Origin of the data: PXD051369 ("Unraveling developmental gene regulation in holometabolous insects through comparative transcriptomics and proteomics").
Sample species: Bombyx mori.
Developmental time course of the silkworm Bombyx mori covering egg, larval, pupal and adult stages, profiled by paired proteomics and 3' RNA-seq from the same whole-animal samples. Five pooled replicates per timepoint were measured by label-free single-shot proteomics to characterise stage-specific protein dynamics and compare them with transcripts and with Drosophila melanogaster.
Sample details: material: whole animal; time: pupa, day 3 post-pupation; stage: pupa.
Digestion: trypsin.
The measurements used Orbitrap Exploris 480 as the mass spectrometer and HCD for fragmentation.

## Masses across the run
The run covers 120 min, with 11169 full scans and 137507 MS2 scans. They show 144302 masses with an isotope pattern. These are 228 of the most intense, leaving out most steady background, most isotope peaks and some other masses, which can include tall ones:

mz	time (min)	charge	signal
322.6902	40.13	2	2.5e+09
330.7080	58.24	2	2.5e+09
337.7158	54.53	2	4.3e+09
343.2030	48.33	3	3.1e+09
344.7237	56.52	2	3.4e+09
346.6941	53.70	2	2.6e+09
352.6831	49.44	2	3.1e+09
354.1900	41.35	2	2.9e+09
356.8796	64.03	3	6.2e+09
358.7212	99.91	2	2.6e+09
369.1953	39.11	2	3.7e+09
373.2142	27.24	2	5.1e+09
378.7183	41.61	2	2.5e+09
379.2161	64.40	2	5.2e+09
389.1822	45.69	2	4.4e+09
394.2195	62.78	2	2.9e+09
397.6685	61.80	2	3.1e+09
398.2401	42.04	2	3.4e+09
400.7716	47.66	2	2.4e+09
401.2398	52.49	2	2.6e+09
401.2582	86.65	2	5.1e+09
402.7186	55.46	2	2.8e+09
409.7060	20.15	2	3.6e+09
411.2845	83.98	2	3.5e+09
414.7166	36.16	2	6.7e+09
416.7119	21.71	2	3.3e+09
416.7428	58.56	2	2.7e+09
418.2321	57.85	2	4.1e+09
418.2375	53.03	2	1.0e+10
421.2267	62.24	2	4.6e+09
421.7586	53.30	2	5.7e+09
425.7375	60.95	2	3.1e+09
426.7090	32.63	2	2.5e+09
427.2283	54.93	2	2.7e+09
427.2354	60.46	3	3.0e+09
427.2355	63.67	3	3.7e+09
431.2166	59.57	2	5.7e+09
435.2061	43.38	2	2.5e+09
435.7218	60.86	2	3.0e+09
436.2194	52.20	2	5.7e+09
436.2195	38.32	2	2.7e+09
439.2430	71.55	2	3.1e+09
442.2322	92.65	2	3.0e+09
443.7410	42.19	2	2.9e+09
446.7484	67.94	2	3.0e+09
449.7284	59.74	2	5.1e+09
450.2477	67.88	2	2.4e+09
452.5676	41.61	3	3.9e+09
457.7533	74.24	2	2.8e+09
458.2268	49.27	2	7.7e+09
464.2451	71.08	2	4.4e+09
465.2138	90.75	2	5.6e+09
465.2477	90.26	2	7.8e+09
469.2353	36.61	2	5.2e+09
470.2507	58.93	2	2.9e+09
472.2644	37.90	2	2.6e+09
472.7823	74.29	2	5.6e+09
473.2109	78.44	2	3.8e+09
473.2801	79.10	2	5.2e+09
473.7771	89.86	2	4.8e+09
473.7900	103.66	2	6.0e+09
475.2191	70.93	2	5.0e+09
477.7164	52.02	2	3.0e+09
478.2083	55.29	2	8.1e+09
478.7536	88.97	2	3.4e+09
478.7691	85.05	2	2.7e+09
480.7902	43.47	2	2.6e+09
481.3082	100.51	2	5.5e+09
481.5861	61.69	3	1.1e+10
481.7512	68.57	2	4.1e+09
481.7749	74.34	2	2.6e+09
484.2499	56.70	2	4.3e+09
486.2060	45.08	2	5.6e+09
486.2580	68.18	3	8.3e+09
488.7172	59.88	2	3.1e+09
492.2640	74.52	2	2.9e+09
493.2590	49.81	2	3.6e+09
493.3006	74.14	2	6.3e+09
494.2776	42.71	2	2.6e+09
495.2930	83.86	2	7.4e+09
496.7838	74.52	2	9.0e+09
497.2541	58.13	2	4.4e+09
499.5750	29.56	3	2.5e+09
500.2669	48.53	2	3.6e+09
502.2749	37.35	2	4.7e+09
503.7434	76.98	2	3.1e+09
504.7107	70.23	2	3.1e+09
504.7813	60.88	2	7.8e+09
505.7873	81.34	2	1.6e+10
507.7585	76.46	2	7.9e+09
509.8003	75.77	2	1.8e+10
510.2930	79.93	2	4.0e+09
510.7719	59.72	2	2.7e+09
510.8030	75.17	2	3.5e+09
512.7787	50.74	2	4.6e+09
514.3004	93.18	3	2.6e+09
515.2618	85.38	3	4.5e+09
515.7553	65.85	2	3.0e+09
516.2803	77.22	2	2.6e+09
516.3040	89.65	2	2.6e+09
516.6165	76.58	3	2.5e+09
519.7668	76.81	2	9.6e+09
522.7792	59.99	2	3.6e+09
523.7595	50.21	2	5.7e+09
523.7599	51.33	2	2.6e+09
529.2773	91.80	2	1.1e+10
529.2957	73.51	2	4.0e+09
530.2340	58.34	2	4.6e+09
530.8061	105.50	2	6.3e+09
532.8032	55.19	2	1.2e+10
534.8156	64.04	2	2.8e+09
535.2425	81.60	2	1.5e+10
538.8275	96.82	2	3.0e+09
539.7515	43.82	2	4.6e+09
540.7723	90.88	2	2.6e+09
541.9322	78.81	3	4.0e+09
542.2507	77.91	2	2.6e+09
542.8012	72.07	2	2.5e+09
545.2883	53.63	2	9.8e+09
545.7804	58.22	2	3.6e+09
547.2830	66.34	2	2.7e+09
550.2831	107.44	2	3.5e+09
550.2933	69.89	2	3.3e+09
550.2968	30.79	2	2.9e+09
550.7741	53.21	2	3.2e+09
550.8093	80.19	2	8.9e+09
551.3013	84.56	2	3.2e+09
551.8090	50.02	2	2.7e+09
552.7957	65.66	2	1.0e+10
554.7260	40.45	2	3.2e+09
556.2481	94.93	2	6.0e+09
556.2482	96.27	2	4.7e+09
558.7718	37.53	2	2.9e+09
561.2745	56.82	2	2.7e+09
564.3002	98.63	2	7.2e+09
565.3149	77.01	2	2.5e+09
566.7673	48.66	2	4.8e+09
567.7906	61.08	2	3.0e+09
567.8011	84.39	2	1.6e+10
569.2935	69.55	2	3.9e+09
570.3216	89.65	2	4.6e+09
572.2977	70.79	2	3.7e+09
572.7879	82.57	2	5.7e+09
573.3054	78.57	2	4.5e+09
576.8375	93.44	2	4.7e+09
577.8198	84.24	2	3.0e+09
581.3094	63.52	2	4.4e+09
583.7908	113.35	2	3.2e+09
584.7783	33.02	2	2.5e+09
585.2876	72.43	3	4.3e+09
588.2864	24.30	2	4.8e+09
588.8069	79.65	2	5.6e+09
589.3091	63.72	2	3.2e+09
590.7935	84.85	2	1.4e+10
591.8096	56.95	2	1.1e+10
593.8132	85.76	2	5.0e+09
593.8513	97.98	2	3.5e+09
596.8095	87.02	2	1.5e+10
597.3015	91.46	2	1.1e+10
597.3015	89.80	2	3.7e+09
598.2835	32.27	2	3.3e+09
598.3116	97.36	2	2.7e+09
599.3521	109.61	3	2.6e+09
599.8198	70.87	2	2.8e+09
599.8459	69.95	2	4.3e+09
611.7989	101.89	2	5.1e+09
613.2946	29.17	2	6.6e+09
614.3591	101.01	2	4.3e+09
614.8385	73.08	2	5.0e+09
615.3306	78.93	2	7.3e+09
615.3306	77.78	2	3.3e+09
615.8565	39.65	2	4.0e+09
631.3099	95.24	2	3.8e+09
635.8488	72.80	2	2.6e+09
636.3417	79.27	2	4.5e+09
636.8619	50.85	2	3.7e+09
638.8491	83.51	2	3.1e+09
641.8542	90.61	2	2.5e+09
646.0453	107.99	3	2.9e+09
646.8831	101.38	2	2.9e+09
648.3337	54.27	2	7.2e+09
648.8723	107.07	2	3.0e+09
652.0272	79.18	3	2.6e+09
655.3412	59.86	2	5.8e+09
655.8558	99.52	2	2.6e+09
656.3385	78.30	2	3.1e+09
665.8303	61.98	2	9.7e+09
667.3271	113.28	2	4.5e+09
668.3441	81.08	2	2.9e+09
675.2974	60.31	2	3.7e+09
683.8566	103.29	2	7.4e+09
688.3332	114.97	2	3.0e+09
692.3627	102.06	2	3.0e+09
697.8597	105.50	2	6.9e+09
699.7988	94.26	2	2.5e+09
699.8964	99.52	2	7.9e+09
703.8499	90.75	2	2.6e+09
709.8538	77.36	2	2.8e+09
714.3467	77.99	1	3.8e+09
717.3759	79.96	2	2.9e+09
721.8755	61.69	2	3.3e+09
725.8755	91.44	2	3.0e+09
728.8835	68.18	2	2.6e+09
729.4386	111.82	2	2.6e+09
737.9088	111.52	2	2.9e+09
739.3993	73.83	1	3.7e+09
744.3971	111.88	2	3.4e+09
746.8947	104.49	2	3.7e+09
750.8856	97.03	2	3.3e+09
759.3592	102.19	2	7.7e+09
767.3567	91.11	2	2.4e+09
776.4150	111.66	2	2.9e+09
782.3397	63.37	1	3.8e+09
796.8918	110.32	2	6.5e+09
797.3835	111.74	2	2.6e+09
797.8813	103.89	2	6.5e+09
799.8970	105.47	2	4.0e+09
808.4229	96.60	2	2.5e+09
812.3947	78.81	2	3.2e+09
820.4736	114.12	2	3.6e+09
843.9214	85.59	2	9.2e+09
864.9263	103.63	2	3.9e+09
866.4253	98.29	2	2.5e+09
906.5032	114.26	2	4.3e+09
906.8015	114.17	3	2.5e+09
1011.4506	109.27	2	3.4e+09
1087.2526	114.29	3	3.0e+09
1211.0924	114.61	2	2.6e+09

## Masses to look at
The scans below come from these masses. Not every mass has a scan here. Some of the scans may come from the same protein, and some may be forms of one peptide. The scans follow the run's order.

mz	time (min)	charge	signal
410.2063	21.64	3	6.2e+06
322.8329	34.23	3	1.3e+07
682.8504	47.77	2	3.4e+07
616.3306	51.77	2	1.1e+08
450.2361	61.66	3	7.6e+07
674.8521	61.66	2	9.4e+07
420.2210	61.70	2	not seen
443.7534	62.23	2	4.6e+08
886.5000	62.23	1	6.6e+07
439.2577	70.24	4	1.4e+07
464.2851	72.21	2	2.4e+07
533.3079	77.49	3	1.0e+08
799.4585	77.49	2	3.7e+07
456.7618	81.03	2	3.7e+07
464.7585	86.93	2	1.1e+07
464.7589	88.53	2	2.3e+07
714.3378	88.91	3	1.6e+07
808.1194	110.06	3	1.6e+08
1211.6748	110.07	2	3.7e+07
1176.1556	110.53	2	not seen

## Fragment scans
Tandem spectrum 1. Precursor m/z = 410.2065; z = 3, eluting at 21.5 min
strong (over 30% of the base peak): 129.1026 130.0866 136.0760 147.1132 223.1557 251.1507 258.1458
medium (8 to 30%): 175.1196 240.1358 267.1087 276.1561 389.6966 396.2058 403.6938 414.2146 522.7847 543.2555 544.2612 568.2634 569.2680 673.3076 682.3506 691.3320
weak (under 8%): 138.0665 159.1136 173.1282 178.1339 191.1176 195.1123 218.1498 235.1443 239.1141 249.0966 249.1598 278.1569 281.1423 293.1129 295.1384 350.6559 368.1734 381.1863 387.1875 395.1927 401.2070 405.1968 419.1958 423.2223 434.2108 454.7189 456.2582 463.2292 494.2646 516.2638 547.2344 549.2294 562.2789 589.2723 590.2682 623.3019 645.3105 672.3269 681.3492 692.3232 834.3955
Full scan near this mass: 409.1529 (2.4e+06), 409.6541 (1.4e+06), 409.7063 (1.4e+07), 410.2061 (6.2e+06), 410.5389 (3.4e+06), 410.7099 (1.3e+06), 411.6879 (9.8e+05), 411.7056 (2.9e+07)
Putative IDs: {"HEKPNEAFEK": 0.90}
Fragment assignments:
* 129.1026 = y1-H2O
* 130.0866 = y1-NH3
* 147.1132 = y1
* 239.1141 = a2
* 249.0966 = b2-H2O
* 258.1458 = y2-H2O
* 267.1087 = b2
* 276.1561 = y2
* 295.1384 = b5-NH3++
* 368.1734 = b6++
* 403.6938 = b7++
* 423.2223 = y3
* 494.2646 = y4
* 589.2723 = b5-NH3
* 623.3019 = y5
* 834.3955 = y7

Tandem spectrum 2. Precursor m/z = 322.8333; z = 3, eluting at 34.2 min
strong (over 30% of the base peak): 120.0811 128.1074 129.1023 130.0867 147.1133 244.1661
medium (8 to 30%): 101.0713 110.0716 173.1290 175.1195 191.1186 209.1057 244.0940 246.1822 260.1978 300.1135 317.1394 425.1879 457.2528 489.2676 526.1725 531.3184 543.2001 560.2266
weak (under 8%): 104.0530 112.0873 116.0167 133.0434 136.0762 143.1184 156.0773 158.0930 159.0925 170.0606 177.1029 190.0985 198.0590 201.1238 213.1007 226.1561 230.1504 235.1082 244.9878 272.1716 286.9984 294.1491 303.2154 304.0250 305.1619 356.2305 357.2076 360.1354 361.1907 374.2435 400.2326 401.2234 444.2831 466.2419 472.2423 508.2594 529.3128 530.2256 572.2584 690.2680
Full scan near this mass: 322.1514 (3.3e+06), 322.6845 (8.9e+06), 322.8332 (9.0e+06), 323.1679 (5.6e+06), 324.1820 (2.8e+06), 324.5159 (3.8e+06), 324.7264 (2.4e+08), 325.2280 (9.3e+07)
Putative IDs: {"C[+57.0215]RQDFLK": 0.99}
Fragment assignments:
* 101.0713 = imm Q
* 112.0873 = imm R-NH3
* 120.0811 = imm F
* 129.1023 = y1-H2O
* 130.0867 = y1-NH3
* 133.0434 = a1
* 147.1133 = y1
* 260.1978 = y2
* 300.1135 = b2-NH3
* 317.1394 = b2
* 543.2001 = b4-NH3
* 560.2266 = b4
* 690.2680 = b5-NH3

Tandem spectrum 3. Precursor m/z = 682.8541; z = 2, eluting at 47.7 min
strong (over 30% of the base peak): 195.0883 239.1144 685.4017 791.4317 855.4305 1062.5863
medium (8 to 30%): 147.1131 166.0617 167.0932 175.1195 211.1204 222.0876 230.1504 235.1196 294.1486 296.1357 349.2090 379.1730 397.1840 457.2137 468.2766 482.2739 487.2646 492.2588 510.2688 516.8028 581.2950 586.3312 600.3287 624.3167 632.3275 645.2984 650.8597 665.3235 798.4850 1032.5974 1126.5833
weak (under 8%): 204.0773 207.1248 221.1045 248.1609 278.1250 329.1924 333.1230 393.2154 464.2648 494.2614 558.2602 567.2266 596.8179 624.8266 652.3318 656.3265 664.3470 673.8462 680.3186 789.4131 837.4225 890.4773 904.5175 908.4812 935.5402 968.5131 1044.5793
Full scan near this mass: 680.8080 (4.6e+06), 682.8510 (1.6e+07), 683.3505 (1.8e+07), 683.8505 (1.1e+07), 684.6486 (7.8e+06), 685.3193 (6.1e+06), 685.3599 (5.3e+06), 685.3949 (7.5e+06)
Putative IDs: {"THGTIPLSTYM[+15.9949]K": 0.90}
Fragment assignments:
* 147.1131 = y1
* 167.0932 = int. HG-CO
* 195.0883 = int. HG
* 211.1204 = a2
* 221.1045 = b2-H2O
* 230.1504 = y2-CH4SO
* 239.1144 = b2
* 278.1250 = b3-H2O
* 294.1486 = y2
* 296.1357 = b3
* 379.1730 = b4-H2O
* 393.2154 = y3-CH4SO
* 397.1840 = b4
* 457.2137 = y3
* 482.2739 = a5
* 492.2588 = b5-H2O
* 494.2614 = y4-CH4SO
* 510.2688 = b5
* 558.2602 = y4
* 581.2950 = y5-CH4SO
* 600.3287 = y11-CH4SO++
* 632.3275 = y11++
* 645.2984 = y5
* 673.8462 = precursor-H2O++
* 791.4317 = y7-CH4SO
* 837.4225 = y7-H2O
* 855.4305 = y7
* 890.4773 = b9-H2O
* 904.5175 = y8-CH4SO
* 908.4812 = b9
* 968.5131 = y8
* 1062.5863 = y10-CH4SO
* 1126.5833 = y10
Probably co-isolated: TAC[+57.0215]PHIVVGTPGR, 2+, precursor 682.86. Ions: y1 175.1195, y3 329.1924, b3 333.1230, y5 487.2646, y6 586.3312, b6 680.3186, y7 685.4017, y8 798.4850, y9 935.5402, y10 1032.5974

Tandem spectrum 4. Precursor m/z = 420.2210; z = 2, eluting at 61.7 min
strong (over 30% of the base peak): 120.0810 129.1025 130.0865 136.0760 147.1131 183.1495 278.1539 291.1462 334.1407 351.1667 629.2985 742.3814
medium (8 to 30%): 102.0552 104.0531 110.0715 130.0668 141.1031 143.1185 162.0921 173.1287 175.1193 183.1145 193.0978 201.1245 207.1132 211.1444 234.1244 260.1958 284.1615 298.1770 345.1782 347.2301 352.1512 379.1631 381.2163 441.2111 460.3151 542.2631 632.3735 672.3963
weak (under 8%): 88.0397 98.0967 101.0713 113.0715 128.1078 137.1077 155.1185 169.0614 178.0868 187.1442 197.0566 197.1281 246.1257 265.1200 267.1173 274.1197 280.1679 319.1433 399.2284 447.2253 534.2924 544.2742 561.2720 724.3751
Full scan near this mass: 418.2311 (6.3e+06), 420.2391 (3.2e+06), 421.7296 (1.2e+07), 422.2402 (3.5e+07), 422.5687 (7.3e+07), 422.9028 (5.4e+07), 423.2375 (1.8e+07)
Putative IDs: {"PLSTYMK": 0.99}
Fragment assignments:
* 104.0531 = imm M
* 129.1025 = y1-H2O
* 130.0865 = y1-NH3
* 136.0760 = imm Y
* 147.1131 = y1
* 173.1287 = int. LS-CO
* 183.1145 = int. LS-H2O
* 183.1495 = a2
* 201.1245 = int. LS
* 211.1444 = b2
* 265.1200 = int. TY
* 278.1539 = y2
* 280.1679 = b3-H2O
* 298.1770 = b3
* 334.1407 = int. STY-H2O
* 352.1512 = int. STY
* 381.2163 = b4-H2O
* 399.2284 = b4
* 542.2631 = y4
* 544.2742 = b5-H2O
* 629.2985 = y5
* 724.3751 = y6-H2O
* 742.3814 = y6

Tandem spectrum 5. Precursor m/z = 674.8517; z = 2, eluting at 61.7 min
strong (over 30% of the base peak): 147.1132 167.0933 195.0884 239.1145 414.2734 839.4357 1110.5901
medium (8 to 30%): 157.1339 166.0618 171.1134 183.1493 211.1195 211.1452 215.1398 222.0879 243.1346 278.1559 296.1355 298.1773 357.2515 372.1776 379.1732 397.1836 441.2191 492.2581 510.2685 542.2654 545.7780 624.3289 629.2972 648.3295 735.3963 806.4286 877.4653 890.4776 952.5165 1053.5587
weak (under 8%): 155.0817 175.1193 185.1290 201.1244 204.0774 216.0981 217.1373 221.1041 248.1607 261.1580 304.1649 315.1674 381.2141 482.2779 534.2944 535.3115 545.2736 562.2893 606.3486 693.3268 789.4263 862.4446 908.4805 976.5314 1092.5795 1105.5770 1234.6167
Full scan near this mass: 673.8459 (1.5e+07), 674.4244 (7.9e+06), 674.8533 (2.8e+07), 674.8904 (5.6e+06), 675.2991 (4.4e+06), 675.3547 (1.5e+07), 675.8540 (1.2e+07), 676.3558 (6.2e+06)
Compared with scan 3, the neutral mass is about 16.00 Da lighter. Shared peaks include scan 3's b2, b3, b4, b5, b9 and y1. Moved by the same mass: scan 3's y3 to 441.2191, y4 to 542.2654, y5 to 629.2972, y7 to 839.4357, y8 to 952.5165.
Putative IDs: {"THGTIPLSTYMK": 0.99}
Fragment assignments:
* 147.1132 = y1
* 167.0933 = int. HG-CO
* 183.1493 = int. IP-CO
* 195.0884 = int. HG
* 201.1244 = int. LS
* 211.1195 = a2
* 211.1452 = int. IP
* 215.1398 = int. TI
* 221.1041 = b2-H2O
* 239.1145 = b2
* 278.1559 = y2
* 296.1355 = b3
* 298.1773 = int. PLS
* 304.1649 = b6++
* 379.1732 = b4-H2O
* 397.1836 = b4
* 441.2191 = y3
* 492.2581 = b5-H2O
* 510.2685 = b5
* 542.2654 = y4
* 562.2893 = int. PLSTY
* 624.3289 = y11++
* 629.2972 = y5
* 693.3268 = int. PLSTYM
* 789.4263 = b8-H2O
* 839.4357 = y7
* 890.4776 = b9-H2O
* 908.4805 = b9
* 952.5165 = y8
* 1053.5587 = y9
* 1092.5795 = y10-H2O
* 1110.5901 = y10

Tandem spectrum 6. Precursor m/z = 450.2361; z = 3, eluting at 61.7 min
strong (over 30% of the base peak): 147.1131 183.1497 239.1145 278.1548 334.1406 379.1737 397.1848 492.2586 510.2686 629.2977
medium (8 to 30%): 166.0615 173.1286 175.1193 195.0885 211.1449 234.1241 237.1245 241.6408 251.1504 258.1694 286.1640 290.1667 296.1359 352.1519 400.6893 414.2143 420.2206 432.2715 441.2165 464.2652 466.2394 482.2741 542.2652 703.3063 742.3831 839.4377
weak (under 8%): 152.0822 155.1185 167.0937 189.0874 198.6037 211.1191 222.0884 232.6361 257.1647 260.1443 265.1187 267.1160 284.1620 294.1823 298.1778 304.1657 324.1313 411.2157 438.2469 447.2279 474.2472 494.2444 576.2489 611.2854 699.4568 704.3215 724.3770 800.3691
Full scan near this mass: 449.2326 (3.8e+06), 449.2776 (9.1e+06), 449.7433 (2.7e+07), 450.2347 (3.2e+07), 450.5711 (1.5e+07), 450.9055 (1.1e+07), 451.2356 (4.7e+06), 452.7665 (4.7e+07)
The same neutral mass as scan 5, at another charge and at about the same time. Shared peaks include that scan's b5, b6++, y1, y2, y3, y4, y5 and y7.
Putative IDs: {"THGTIPLSTYMK": 0.99}
Fragment assignments:
* 147.1131 = y1
* 167.0937 = int. HG-CO
* 183.1497 = int. IP-CO
* 189.0874 = int. ST
* 195.0885 = int. HG
* 211.1191 = a2
* 211.1449 = int. IP
* 237.1245 = int. TY-CO
* 239.1145 = b2
* 260.1443 = y2-H2O
* 265.1187 = int. TY
* 278.1548 = y2
* 296.1359 = b3
* 298.1778 = int. PLS
* 304.1657 = b6++
* 334.1406 = int. STY-H2O
* 352.1519 = int. STY
* 379.1737 = b4-H2O
* 397.1848 = b4
* 411.2157 = y7-H2O++
* 420.2206 = y7++
* 441.2165 = y3
* 482.2741 = a5
* 492.2586 = b5-H2O
* 510.2686 = b5
* 542.2652 = y4
* 611.2854 = y5-H2O
* 629.2977 = y5
* 724.3770 = y6-H2O
* 742.3831 = y6
* 839.4377 = y7

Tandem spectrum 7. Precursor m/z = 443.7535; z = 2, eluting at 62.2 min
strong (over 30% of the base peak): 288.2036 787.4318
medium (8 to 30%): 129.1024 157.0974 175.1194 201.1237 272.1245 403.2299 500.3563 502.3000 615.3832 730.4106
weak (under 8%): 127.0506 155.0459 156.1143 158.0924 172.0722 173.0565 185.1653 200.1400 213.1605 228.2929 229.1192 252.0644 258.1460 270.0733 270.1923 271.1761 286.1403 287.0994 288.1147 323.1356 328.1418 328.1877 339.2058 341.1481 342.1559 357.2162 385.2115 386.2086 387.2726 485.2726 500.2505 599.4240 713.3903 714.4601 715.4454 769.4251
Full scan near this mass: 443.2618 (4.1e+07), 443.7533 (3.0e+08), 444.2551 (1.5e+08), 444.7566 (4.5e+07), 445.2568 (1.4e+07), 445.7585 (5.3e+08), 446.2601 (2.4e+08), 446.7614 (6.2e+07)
Putative IDs: {"VGDIVDIR": 0.99}
Fragment assignments:
* 129.1024 = a2
* 157.0974 = b2
* 158.0924 = y1-NH3
* 173.0565 = int. GD
* 175.1194 = y1
* 185.1653 = int. IV-CO
* 201.1237 = int. DI-CO
* 213.1605 = int. IV
* 229.1192 = int. DI
* 270.1923 = y2-H2O
* 271.1761 = y2-NH3
* 272.1245 = b3
* 286.1403 = int. GDI
* 288.2036 = y2
* 328.1877 = int. DIV
* 357.2162 = a4
* 385.2115 = b4
* 386.2086 = y3-NH3
* 403.2299 = y3
* 485.2726 = y4-NH3
* 502.3000 = y4
* 615.3832 = y5
* 713.3903 = y6-NH3
* 730.4106 = y6
* 769.4251 = y7-H2O
* 787.4318 = y7

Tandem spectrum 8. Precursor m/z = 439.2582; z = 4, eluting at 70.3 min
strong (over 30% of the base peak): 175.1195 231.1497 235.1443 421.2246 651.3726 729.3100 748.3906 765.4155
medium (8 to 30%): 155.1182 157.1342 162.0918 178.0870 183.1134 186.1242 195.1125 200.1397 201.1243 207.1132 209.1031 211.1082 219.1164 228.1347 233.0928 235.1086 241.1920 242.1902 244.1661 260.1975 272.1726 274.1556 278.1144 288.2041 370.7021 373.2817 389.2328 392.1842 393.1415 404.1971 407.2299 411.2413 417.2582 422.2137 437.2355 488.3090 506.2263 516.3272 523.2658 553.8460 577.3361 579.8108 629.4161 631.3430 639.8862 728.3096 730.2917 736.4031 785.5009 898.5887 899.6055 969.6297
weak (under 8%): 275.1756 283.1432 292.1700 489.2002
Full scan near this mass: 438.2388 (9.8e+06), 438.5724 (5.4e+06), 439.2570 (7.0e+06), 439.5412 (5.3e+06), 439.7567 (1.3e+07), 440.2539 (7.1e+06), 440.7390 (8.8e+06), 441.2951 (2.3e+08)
Putative IDs: {"VYNVTAHALGVIVNKR": 0.99}
Fragment assignments:
* 175.1195 = y1
* 235.1443 = a2
* 417.2582 = y3
* 516.3272 = y4
* 553.8460 = y10++
* 629.4161 = y5
* 639.8862 = y12++
* 785.5009 = y7
* 898.5887 = y8
* 969.6297 = y9

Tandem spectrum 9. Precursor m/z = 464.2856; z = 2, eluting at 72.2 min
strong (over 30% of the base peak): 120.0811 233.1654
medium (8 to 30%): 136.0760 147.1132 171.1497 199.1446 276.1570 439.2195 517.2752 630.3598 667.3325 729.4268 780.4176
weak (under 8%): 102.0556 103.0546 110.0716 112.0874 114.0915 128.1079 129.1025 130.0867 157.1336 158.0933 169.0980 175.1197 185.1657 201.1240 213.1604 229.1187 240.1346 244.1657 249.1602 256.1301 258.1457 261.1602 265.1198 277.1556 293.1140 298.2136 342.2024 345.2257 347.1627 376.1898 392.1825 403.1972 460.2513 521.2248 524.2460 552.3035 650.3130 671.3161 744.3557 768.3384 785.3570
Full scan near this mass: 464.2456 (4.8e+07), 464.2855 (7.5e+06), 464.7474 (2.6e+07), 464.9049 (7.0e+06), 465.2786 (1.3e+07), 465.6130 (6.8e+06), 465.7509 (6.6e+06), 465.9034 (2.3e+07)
Putative IDs: {"VVVLGDIGR": 0.99}
Fragment assignments:
* 112.0874 = imm R-NH3
* 158.0933 = y1-NH3
* 171.1497 = a2
* 175.1197 = y1
* 199.1446 = b2
* 298.2136 = b3
* 345.2257 = y3
* 460.2513 = y4
* 517.2752 = y5
* 630.3598 = y6
* 729.4268 = y7
Probably co-isolated: FLDIYEK, 2+, precursor 464.25. Ions: y1 147.1132, b2 261.1602, y2 276.1570, b3 376.1898, y3 439.2195, y4 552.3035, y5 667.3325, y6 780.4176

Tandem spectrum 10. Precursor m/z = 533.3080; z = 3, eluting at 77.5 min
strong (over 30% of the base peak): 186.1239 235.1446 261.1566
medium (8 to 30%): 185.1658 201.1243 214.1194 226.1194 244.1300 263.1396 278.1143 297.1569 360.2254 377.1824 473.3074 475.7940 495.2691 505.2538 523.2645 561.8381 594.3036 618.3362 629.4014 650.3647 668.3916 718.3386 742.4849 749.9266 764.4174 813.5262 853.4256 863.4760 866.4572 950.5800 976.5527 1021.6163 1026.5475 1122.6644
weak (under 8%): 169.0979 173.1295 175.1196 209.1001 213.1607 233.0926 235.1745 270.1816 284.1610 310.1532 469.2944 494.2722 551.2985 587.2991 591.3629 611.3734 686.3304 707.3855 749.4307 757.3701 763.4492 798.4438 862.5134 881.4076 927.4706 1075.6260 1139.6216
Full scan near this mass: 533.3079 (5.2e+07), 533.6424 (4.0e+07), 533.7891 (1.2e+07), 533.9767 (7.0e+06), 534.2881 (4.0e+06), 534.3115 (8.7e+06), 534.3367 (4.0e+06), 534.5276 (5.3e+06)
Compared with scan 8, this peptide measures about 156.10 Da lighter. Shifted by that mass: scan 8's y3 to 261.1566 (y2 here), y4 to 360.2254 (y3 here), y5 to 473.3074 (y4 here), y7 to 629.4014 (y6 here), y8 to 742.4849 (y7 here).
Putative IDs: {"VYNVTAHALGVIVNK": 0.99}
Fragment assignments:
* 173.1295 = int. VT-CO
* 185.1658 = int. VI-CO
* 186.1239 = int. NV-CO
* 201.1243 = int. VT
* 213.1607 = int. VI
* 214.1194 = int. NV
* 235.1446 = a2
* 244.1300 = y2-NH3
* 261.1566 = y2
* 263.1396 = b2
* 270.1816 = int. LGV
* 278.1143 = int. YN
* 310.1532 = int. TAH
* 360.2254 = y3
* 377.1824 = b3
* 473.3074 = y4
* 475.7940 = y9++
* 505.2538 = b10-NH3++
* 561.8381 = y11++
* 611.3734 = y12++
* 629.4014 = y6
* 668.3916 = y13++
* 742.4849 = y7
* 749.9266 = y14++
* 813.5262 = y8
* 950.5800 = y9
* 1021.6163 = y10
* 1026.5475 = b10
* 1122.6644 = y11

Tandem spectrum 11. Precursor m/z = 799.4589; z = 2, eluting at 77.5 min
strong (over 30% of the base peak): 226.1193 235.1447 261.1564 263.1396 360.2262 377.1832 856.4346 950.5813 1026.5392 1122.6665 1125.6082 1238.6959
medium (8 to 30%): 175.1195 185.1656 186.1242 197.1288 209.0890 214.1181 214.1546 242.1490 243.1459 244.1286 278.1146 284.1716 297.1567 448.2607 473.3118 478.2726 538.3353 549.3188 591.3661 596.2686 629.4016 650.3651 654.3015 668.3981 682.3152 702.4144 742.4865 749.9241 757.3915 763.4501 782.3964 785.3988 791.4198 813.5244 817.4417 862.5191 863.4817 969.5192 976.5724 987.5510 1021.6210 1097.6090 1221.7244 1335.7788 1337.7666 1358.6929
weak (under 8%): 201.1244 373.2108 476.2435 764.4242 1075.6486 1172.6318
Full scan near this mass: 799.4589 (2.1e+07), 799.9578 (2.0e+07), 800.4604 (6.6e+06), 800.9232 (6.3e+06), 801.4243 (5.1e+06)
Same neutral mass as scan 10, at another charge and at about the same time. Shared peaks include scan 10's y6, y7, y8, y9, y10, y11, y13++ and y14++.
Putative IDs: {"VYNVTAHALGVIVNK": 0.99}
Fragment assignments:
* 186.1242 = int. NV-CO
* 201.1244 = int. VT
* 214.1181 = int. NV
* 235.1447 = a2
* 242.1490 = int. ALG
* 243.1459 = y2-H2O
* 244.1286 = y2-NH3
* 261.1564 = y2
* 263.1396 = b2
* 278.1146 = int. YN
* 360.2262 = y3
* 377.1832 = b3
* 473.3118 = y4
* 629.4016 = y6
* 668.3981 = y13++
* 742.4865 = y7
* 749.9241 = y14++
* 785.3988 = b7
* 813.5244 = y8
* 856.4346 = b8
* 950.5813 = y9
* 969.5192 = b9
* 1021.6210 = y10
* 1026.5392 = b10
* 1097.6090 = a11
* 1122.6665 = y11
* 1125.6082 = b11
* 1221.7244 = y12
* 1238.6959 = b12
* 1335.7788 = y13
* 1337.7666 = b13

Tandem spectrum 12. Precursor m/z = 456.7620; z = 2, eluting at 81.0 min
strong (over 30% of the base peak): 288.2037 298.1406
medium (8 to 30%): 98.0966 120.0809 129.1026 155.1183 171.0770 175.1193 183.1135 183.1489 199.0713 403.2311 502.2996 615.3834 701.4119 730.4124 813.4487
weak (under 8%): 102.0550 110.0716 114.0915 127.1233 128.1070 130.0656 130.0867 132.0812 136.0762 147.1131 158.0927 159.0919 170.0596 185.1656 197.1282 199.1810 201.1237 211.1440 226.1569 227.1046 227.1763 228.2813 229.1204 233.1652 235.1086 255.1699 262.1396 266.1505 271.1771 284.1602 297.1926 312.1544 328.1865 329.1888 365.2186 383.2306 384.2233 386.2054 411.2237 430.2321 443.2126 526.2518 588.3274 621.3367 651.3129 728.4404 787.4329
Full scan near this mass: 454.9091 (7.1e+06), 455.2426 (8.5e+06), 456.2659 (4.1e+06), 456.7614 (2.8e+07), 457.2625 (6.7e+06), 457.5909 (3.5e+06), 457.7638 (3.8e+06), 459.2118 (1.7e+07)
Against scan 7, this peptide measures about 26.02 Da heavier. Shared peaks include that scan's y1, y2, y3, y4, y5, y6 and y7. Shifted by that mass: that scan's b2 to 183.1135, b3 to 298.1406, b4 to 411.2237.
Putative IDs: {"[+26.0157]-VGDIVDIR": 0.85, "anything else": 0.15}
Fragment assignments:
* 98.0966 = a1
* 155.1183 = a2
* 158.0927 = y1-NH3
* 175.1193 = y1
* 183.1135 = b2
* 201.1237 = int. DI-CO
* 229.1204 = int. DI
* 271.1771 = y2-NH3
* 288.2037 = y2
* 298.1406 = b3
* 328.1865 = int. DIV
* 383.2306 = a4
* 386.2054 = y3-NH3
* 403.2311 = y3
* 411.2237 = b4
* 443.2126 = int. DIVD
* 502.2996 = y4
* 615.3834 = y5
* 730.4124 = y6
* 787.4329 = y7

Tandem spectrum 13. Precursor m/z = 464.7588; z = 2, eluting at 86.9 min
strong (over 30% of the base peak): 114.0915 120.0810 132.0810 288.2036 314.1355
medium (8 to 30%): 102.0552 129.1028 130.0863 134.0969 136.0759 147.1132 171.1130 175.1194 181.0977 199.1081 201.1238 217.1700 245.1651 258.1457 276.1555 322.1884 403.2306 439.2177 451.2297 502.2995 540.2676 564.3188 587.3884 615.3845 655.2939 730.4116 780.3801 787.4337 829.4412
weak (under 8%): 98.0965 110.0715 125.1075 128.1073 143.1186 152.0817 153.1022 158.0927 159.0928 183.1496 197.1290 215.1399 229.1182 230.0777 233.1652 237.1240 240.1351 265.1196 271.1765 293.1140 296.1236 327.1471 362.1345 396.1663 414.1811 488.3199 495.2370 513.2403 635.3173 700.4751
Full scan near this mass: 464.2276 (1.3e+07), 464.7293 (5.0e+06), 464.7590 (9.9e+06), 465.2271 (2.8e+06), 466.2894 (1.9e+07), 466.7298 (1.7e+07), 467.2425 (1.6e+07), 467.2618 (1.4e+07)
Compared with scan 7, this peptide measures about 42.01 Da heavier. Shared peaks include that scan's y1, y2, y3, y4, y5, y6 and y7. Moved by the same mass: that scan's b2 to 199.1081, b3 to 314.1355.
Putative IDs: {"[+42.0106]-VGDIVDIR": 0.85, "anything else": 0.15}
Fragment assignments:
* 114.0915 = a1
* 158.0927 = y1-NH3
* 171.1130 = a2
* 175.1194 = y1
* 181.0977 = b2-H2O
* 199.1081 = b2
* 201.1238 = int. DI-CO
* 229.1182 = int. DI
* 271.1765 = y2-NH3
* 288.2036 = y2
* 296.1236 = b3-H2O
* 314.1355 = b3
* 403.2306 = y3
* 502.2995 = y4
* 615.3845 = y5
* 730.4116 = y6
* 787.4337 = y7

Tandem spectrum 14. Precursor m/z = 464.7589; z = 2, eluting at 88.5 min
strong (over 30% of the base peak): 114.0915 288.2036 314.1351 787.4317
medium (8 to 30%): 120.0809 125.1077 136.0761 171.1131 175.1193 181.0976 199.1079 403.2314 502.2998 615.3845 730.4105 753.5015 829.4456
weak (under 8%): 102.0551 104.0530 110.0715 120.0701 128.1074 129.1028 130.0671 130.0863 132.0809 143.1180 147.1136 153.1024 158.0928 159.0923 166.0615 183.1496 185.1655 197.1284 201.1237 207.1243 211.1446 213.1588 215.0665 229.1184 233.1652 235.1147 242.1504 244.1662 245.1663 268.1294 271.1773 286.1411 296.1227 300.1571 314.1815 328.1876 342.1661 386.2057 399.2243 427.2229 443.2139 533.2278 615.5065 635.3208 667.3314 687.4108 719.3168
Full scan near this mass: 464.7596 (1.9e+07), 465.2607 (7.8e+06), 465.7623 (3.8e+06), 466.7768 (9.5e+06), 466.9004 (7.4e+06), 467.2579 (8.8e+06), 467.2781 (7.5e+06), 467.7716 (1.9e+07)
The same precursor as scan 13, but 2 min later. Shared peaks include scan 13's b3, y1, y2, y3, y4, y5, y6 and y7.
Putative IDs: {"[+42.0106]-VGDIVDIR": 0.90}
Fragment assignments:
* 114.0915 = a1
* 158.0928 = y1-NH3
* 171.1131 = a2
* 175.1193 = y1
* 181.0976 = b2-H2O
* 185.1655 = int. IV-CO
* 199.1079 = b2
* 201.1237 = int. DI-CO
* 213.1588 = int. IV
* 229.1184 = int. DI
* 271.1773 = y2-NH3
* 286.1411 = a3
* 288.2036 = y2
* 296.1227 = b3-H2O
* 314.1351 = b3
* 328.1876 = int. DIV
* 386.2057 = y3-NH3
* 399.2243 = a4
* 403.2314 = y3
* 427.2229 = b4
* 443.2139 = int. DIVD
* 502.2998 = y4
* 615.3845 = y5
* 730.4105 = y6
* 787.4317 = y7

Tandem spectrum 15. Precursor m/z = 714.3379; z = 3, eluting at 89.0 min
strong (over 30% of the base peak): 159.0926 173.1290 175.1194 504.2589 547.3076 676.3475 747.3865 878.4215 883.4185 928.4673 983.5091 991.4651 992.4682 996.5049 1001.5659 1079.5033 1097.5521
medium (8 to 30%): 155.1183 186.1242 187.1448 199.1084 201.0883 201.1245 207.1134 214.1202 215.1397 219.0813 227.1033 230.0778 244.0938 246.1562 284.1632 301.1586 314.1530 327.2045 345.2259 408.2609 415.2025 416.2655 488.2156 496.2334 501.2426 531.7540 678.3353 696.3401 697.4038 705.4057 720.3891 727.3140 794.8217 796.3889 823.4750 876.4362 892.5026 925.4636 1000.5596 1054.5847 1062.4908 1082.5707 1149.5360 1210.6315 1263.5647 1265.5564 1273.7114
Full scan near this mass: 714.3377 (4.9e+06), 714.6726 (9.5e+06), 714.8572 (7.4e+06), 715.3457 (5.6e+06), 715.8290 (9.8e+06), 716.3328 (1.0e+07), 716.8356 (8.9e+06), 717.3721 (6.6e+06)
Putative IDs: {"RPYSPFQDASNMAEMAVAR": 0.99}
Fragment assignments:
* 175.1194 = y1
* 201.0883 = int. AE
* 244.0938 = int. QD
* 246.1562 = y2
* 301.1586 = b5++
* 345.2259 = y3
* 416.2655 = y4
* 488.2156 = int. PFQD
* 496.2334 = b8++
* 504.2589 = b4
* 531.7540 = b9++
* 547.3076 = y5
* 676.3475 = y6
* 747.3865 = y7
* 876.4362 = b7
* 878.4215 = y8
* 991.4651 = b8
* 992.4682 = y9
* 1062.4908 = b9
* 1079.5033 = y10
* 1149.5360 = b10
* 1263.5647 = b11
* 1265.5564 = y12
Probably co-isolated: MSLTISSLEYER, 2+, precursor 714.86. Ions: b2 219.0813, y6 796.3889, y7 883.4185, y8 996.5049, y9 1097.5521, y10 1210.6315

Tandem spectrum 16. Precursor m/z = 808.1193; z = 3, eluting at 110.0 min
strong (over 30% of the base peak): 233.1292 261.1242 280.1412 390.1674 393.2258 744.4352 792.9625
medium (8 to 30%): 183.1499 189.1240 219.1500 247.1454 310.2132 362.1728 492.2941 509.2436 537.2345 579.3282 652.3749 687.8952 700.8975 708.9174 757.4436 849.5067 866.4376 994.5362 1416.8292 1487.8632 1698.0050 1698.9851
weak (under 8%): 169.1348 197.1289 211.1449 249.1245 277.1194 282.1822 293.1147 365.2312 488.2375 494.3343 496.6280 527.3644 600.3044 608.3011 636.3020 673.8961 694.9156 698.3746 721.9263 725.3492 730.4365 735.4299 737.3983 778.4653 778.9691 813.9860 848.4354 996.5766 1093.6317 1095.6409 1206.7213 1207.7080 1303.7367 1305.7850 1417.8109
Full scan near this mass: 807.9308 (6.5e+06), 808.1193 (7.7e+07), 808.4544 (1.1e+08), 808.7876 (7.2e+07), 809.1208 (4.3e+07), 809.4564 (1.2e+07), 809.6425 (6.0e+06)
Putative IDs: {"AAHIVSGTEKPVLLAPIPYEFVA": 0.99}
Fragment assignments:
* 169.1348 = int. PV-CO
* 183.1499 = int. PI-CO
* 189.1240 = y2
* 197.1289 = int. PV
* 211.1449 = int. PI
* 219.1500 = int. FV-CO
* 233.1292 = int. PY-CO
* 247.1454 = int. FV
* 249.1245 = int. EF-CO
* 261.1242 = int. PY
* 277.1194 = int. EF
* 280.1412 = b3
* 282.1822 = int. LAP
* 293.1147 = int. YE
* 310.2132 = int. PVL
* 365.2312 = a4
* 390.1674 = int. PYE
* 393.2258 = b4
* 492.2941 = b5
* 494.3343 = int. PVLLA
* 537.2345 = int. PYEF
* 579.3282 = b6
* 600.3044 = int. PIPYE
* 636.3020 = int. PYEFV
* 652.3749 = b13++
* 708.9174 = b14++
* 725.3492 = y6
* 735.4299 = b15-H2O++
* 737.3983 = b8
* 744.4352 = b15++
* 778.9691 = y14++
* 792.9625 = b16++
* 848.4354 = b9-H2O
* 849.5067 = b17++
* 866.4376 = b9
* 994.5362 = b10
* 1303.7367 = b13
* 1416.8292 = b14
* 1487.8632 = b15
* 1698.0050 = b17

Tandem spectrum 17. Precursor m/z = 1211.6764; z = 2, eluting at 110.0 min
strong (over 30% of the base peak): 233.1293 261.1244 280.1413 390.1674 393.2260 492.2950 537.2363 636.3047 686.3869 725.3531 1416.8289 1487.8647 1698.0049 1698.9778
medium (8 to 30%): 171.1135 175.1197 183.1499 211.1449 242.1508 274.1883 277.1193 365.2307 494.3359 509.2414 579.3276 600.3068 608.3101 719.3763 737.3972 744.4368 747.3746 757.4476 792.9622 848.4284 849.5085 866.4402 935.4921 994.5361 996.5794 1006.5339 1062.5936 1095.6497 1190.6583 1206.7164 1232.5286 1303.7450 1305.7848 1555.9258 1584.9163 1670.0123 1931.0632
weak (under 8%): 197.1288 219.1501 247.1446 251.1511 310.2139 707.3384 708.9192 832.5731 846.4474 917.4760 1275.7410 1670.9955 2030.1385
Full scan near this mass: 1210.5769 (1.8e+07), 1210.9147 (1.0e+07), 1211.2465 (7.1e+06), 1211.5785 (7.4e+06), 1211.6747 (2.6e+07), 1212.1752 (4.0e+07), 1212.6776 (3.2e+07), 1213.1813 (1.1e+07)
The same neutral mass as scan 16, at another charge and at about the same time. The peaks in common include scan 16's b14, b14++, b15, b15++, b16++, b17, b17++ and y6.
Putative IDs: {"AAHIVSGTEKPVLLAPIPYEFVA": 0.99}
Fragment assignments:
* 171.1135 = y2-H2O
* 183.1499 = int. PI-CO
* 197.1288 = int. PV
* 211.1449 = int. PI
* 219.1501 = int. FV-CO
* 233.1293 = int. PY-CO
* 247.1446 = int. FV
* 251.1511 = int. HI
* 261.1244 = int. PY
* 277.1193 = int. EF
* 280.1413 = b3
* 310.2139 = int. PVL
* 365.2307 = a4
* 390.1674 = int. PYE
* 393.2260 = b4
* 492.2950 = b5
* 494.3359 = int. PVLLA
* 537.2363 = int. PYEF
* 579.3276 = b6
* 600.3068 = int. PIPYE
* 636.3047 = int. PYEFV
* 707.3384 = y6-H2O
* 708.9192 = b14++
* 725.3531 = y6
* 737.3972 = b8
* 744.4368 = b15++
* 747.3746 = int. PIPYEF
* 792.9622 = b16++
* 848.4284 = b9-H2O
* 849.5085 = b17++
* 866.4402 = b9
* 917.4760 = y8-H2O
* 935.4921 = y8
* 994.5361 = b10
* 1006.5339 = y9
* 1190.6583 = b12
* 1275.7410 = a13
* 1303.7450 = b13
* 1416.8289 = b14
* 1487.8647 = b15
* 1584.9163 = b16
* 1670.0123 = a17
* 1698.0049 = b17
* 1931.0632 = y18
* 2030.1385 = y19

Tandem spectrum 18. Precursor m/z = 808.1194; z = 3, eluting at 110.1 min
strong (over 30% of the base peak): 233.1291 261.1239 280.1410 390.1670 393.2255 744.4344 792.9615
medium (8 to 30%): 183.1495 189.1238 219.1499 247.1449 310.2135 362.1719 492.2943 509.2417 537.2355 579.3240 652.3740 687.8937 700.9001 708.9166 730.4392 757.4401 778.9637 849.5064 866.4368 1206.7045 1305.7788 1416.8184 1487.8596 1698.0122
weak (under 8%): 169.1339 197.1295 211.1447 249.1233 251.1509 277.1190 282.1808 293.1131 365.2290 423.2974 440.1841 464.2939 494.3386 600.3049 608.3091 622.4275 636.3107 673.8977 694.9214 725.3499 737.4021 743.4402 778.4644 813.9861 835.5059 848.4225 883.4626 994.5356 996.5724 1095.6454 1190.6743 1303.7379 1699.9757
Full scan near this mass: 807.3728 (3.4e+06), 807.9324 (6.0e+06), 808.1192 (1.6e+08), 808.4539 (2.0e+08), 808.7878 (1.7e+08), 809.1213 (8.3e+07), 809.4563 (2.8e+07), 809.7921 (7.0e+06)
The same precursor as scan 16 and at about the same time. The peaks in common include scan 16's b15, b15++, b16++, b17, b17++, y2, y6 and y14++.
Putative IDs: {"AAHIVSGTEKPVLLAPIPYEFVA": 0.99}
Fragment assignments:
* 169.1339 = int. PV-CO
* 183.1495 = int. PI-CO
* 189.1238 = y2
* 197.1295 = int. PV
* 211.1447 = int. PI
* 219.1499 = int. FV-CO
* 233.1291 = int. PY-CO
* 247.1449 = int. FV
* 249.1233 = int. EF-CO
* 251.1509 = int. HI
* 261.1239 = int. PY
* 277.1190 = int. EF
* 280.1410 = b3
* 282.1808 = int. LAP
* 293.1131 = int. YE
* 310.2135 = int. PVL
* 365.2290 = a4
* 390.1670 = int. PYE
* 393.2255 = b4
* 423.2974 = int. PVLL
* 440.1841 = int. YEF
* 492.2943 = b5
* 494.3386 = int. PVLLA
* 537.2355 = int. PYEF
* 579.3240 = b6
* 600.3049 = int. PIPYE
* 652.3740 = b13++
* 708.9166 = b14++
* 725.3499 = y6
* 737.4021 = b8
* 744.4344 = b15++
* 778.9637 = y14++
* 792.9615 = b16++
* 848.4225 = b9-H2O
* 849.5064 = b17++
* 866.4368 = b9
* 994.5356 = b10
* 1303.7379 = b13
* 1416.8184 = b14
* 1487.8596 = b15
* 1698.0122 = b17

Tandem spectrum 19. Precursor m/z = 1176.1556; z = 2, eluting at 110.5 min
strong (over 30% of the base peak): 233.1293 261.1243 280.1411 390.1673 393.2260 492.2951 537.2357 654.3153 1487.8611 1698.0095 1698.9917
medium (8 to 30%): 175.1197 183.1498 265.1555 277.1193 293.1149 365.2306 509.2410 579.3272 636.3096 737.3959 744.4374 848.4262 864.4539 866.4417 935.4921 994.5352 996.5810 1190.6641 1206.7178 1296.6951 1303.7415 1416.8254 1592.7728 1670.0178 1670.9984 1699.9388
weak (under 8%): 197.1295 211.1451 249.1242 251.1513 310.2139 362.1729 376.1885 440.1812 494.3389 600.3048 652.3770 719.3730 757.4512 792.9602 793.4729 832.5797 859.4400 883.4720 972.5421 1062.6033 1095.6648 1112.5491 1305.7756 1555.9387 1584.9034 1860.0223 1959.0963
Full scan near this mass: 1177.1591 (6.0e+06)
Relative to scan 16, the neutral mass is about 71.04 Da lighter. Recurring here: that scan's b10, b13, b13++, b14, b15, b15++, b16++ and b17. Moved by the same mass: scan 16's y6 to 654.3153 (y5 here).
Putative IDs: {"AAHIVSGTEKPVLLAPIPYEFV": 0.99}
Fragment assignments:
* 183.1498 = int. PI-CO
* 197.1295 = int. PV
* 211.1451 = int. PI
* 233.1293 = int. PY-CO
* 249.1242 = int. EF-CO
* 251.1513 = int. HI
* 261.1243 = int. PY
* 265.1555 = y2
* 277.1193 = int. EF
* 280.1411 = b3
* 293.1149 = int. YE
* 310.2139 = int. PVL
* 365.2306 = a4
* 376.1885 = y3-H2O
* 390.1673 = int. PYE
* 393.2260 = b4
* 440.1812 = int. YEF
* 492.2951 = b5
* 494.3389 = int. PVLLA
* 537.2357 = int. PYEF
* 579.3272 = b6
* 600.3048 = int. PIPYE
* 636.3096 = y5-H2O
* 652.3770 = b13++
* 654.3153 = y5
* 737.3959 = b8
* 744.4374 = b15++
* 792.9602 = b16++
* 848.4262 = b9-H2O
* 864.4539 = y7
* 866.4417 = b9
* 935.4921 = y8
* 994.5352 = b10
* 1190.6641 = b12
* 1303.7415 = b13
* 1416.8254 = b14
* 1487.8611 = b15
* 1584.9034 = b16
* 1698.0095 = b17
* 1860.0223 = y17
* 1959.0963 = y18

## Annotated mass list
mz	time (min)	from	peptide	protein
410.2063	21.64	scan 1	HEKPNEAFEK	Chitobiosyldiphosphodolichol beta-mannosyltransferase (A0A8R1WLA2)
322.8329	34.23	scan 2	C[+57.0215]RQDFLK	RpL21
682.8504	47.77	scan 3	THGTIPLSTYM[+15.9949]K	RpL21
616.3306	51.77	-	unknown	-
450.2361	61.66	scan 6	THGTIPLSTYMK	RpL21
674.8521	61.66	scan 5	THGTIPLSTYMK	RpL21
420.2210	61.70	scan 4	PLSTYMK	RpL21
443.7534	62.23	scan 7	VGDIVDIR	RpL21
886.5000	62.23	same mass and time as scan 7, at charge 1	VGDIVDIR	RpL21
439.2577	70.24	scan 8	VYNVTAHALGVIVNKR	RpL21
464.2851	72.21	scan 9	VVVLGDIGR	Chitobiosyldiphosphodolichol beta-mannosyltransferase (A0A8R1WLA2)
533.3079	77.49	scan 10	VYNVTAHALGVIVNK	RpL21
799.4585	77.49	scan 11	VYNVTAHALGVIVNK	RpL21
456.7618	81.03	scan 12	[+26.0157]-VGDIVDIR	RpL21
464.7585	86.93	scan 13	[+42.0106]-VGDIVDIR	RpL21
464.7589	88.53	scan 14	[+42.0106]-VGDIVDIR	RpL21
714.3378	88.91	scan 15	RPYSPFQDASNMAEMAVAR	Probable NADH dehydrogenase [ubiquinone] iron-sulfur protein 7, mitochondrial (A0A8R2GCM9)
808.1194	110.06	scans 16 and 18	AAHIVSGTEKPVLLAPIPYEFVA	RpL21
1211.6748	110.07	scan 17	AAHIVSGTEKPVLLAPIPYEFVA	RpL21
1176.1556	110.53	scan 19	AAHIVSGTEKPVLLAPIPYEFV	RpL21

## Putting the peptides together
- Scans 1 and 9: 2 peptides of Chitobiosyldiphosphodolichol beta-mannosyltransferase (A0A8R1WLA2). These scans cover residues 12-20 and 223-232 of its 439 residues.
- Scans 2, 3, 4, 5, 6, 7, 8, 10, 11, 12, 13, 14, 16, 17, 18 and 19: 8 peptides of Large ribosomal subunit protein eL21 (RpL21, Q5UAR8). These scans cover residues 21-32, 36-43, 64-79, 101-107 and 137-159 of its 159 residues.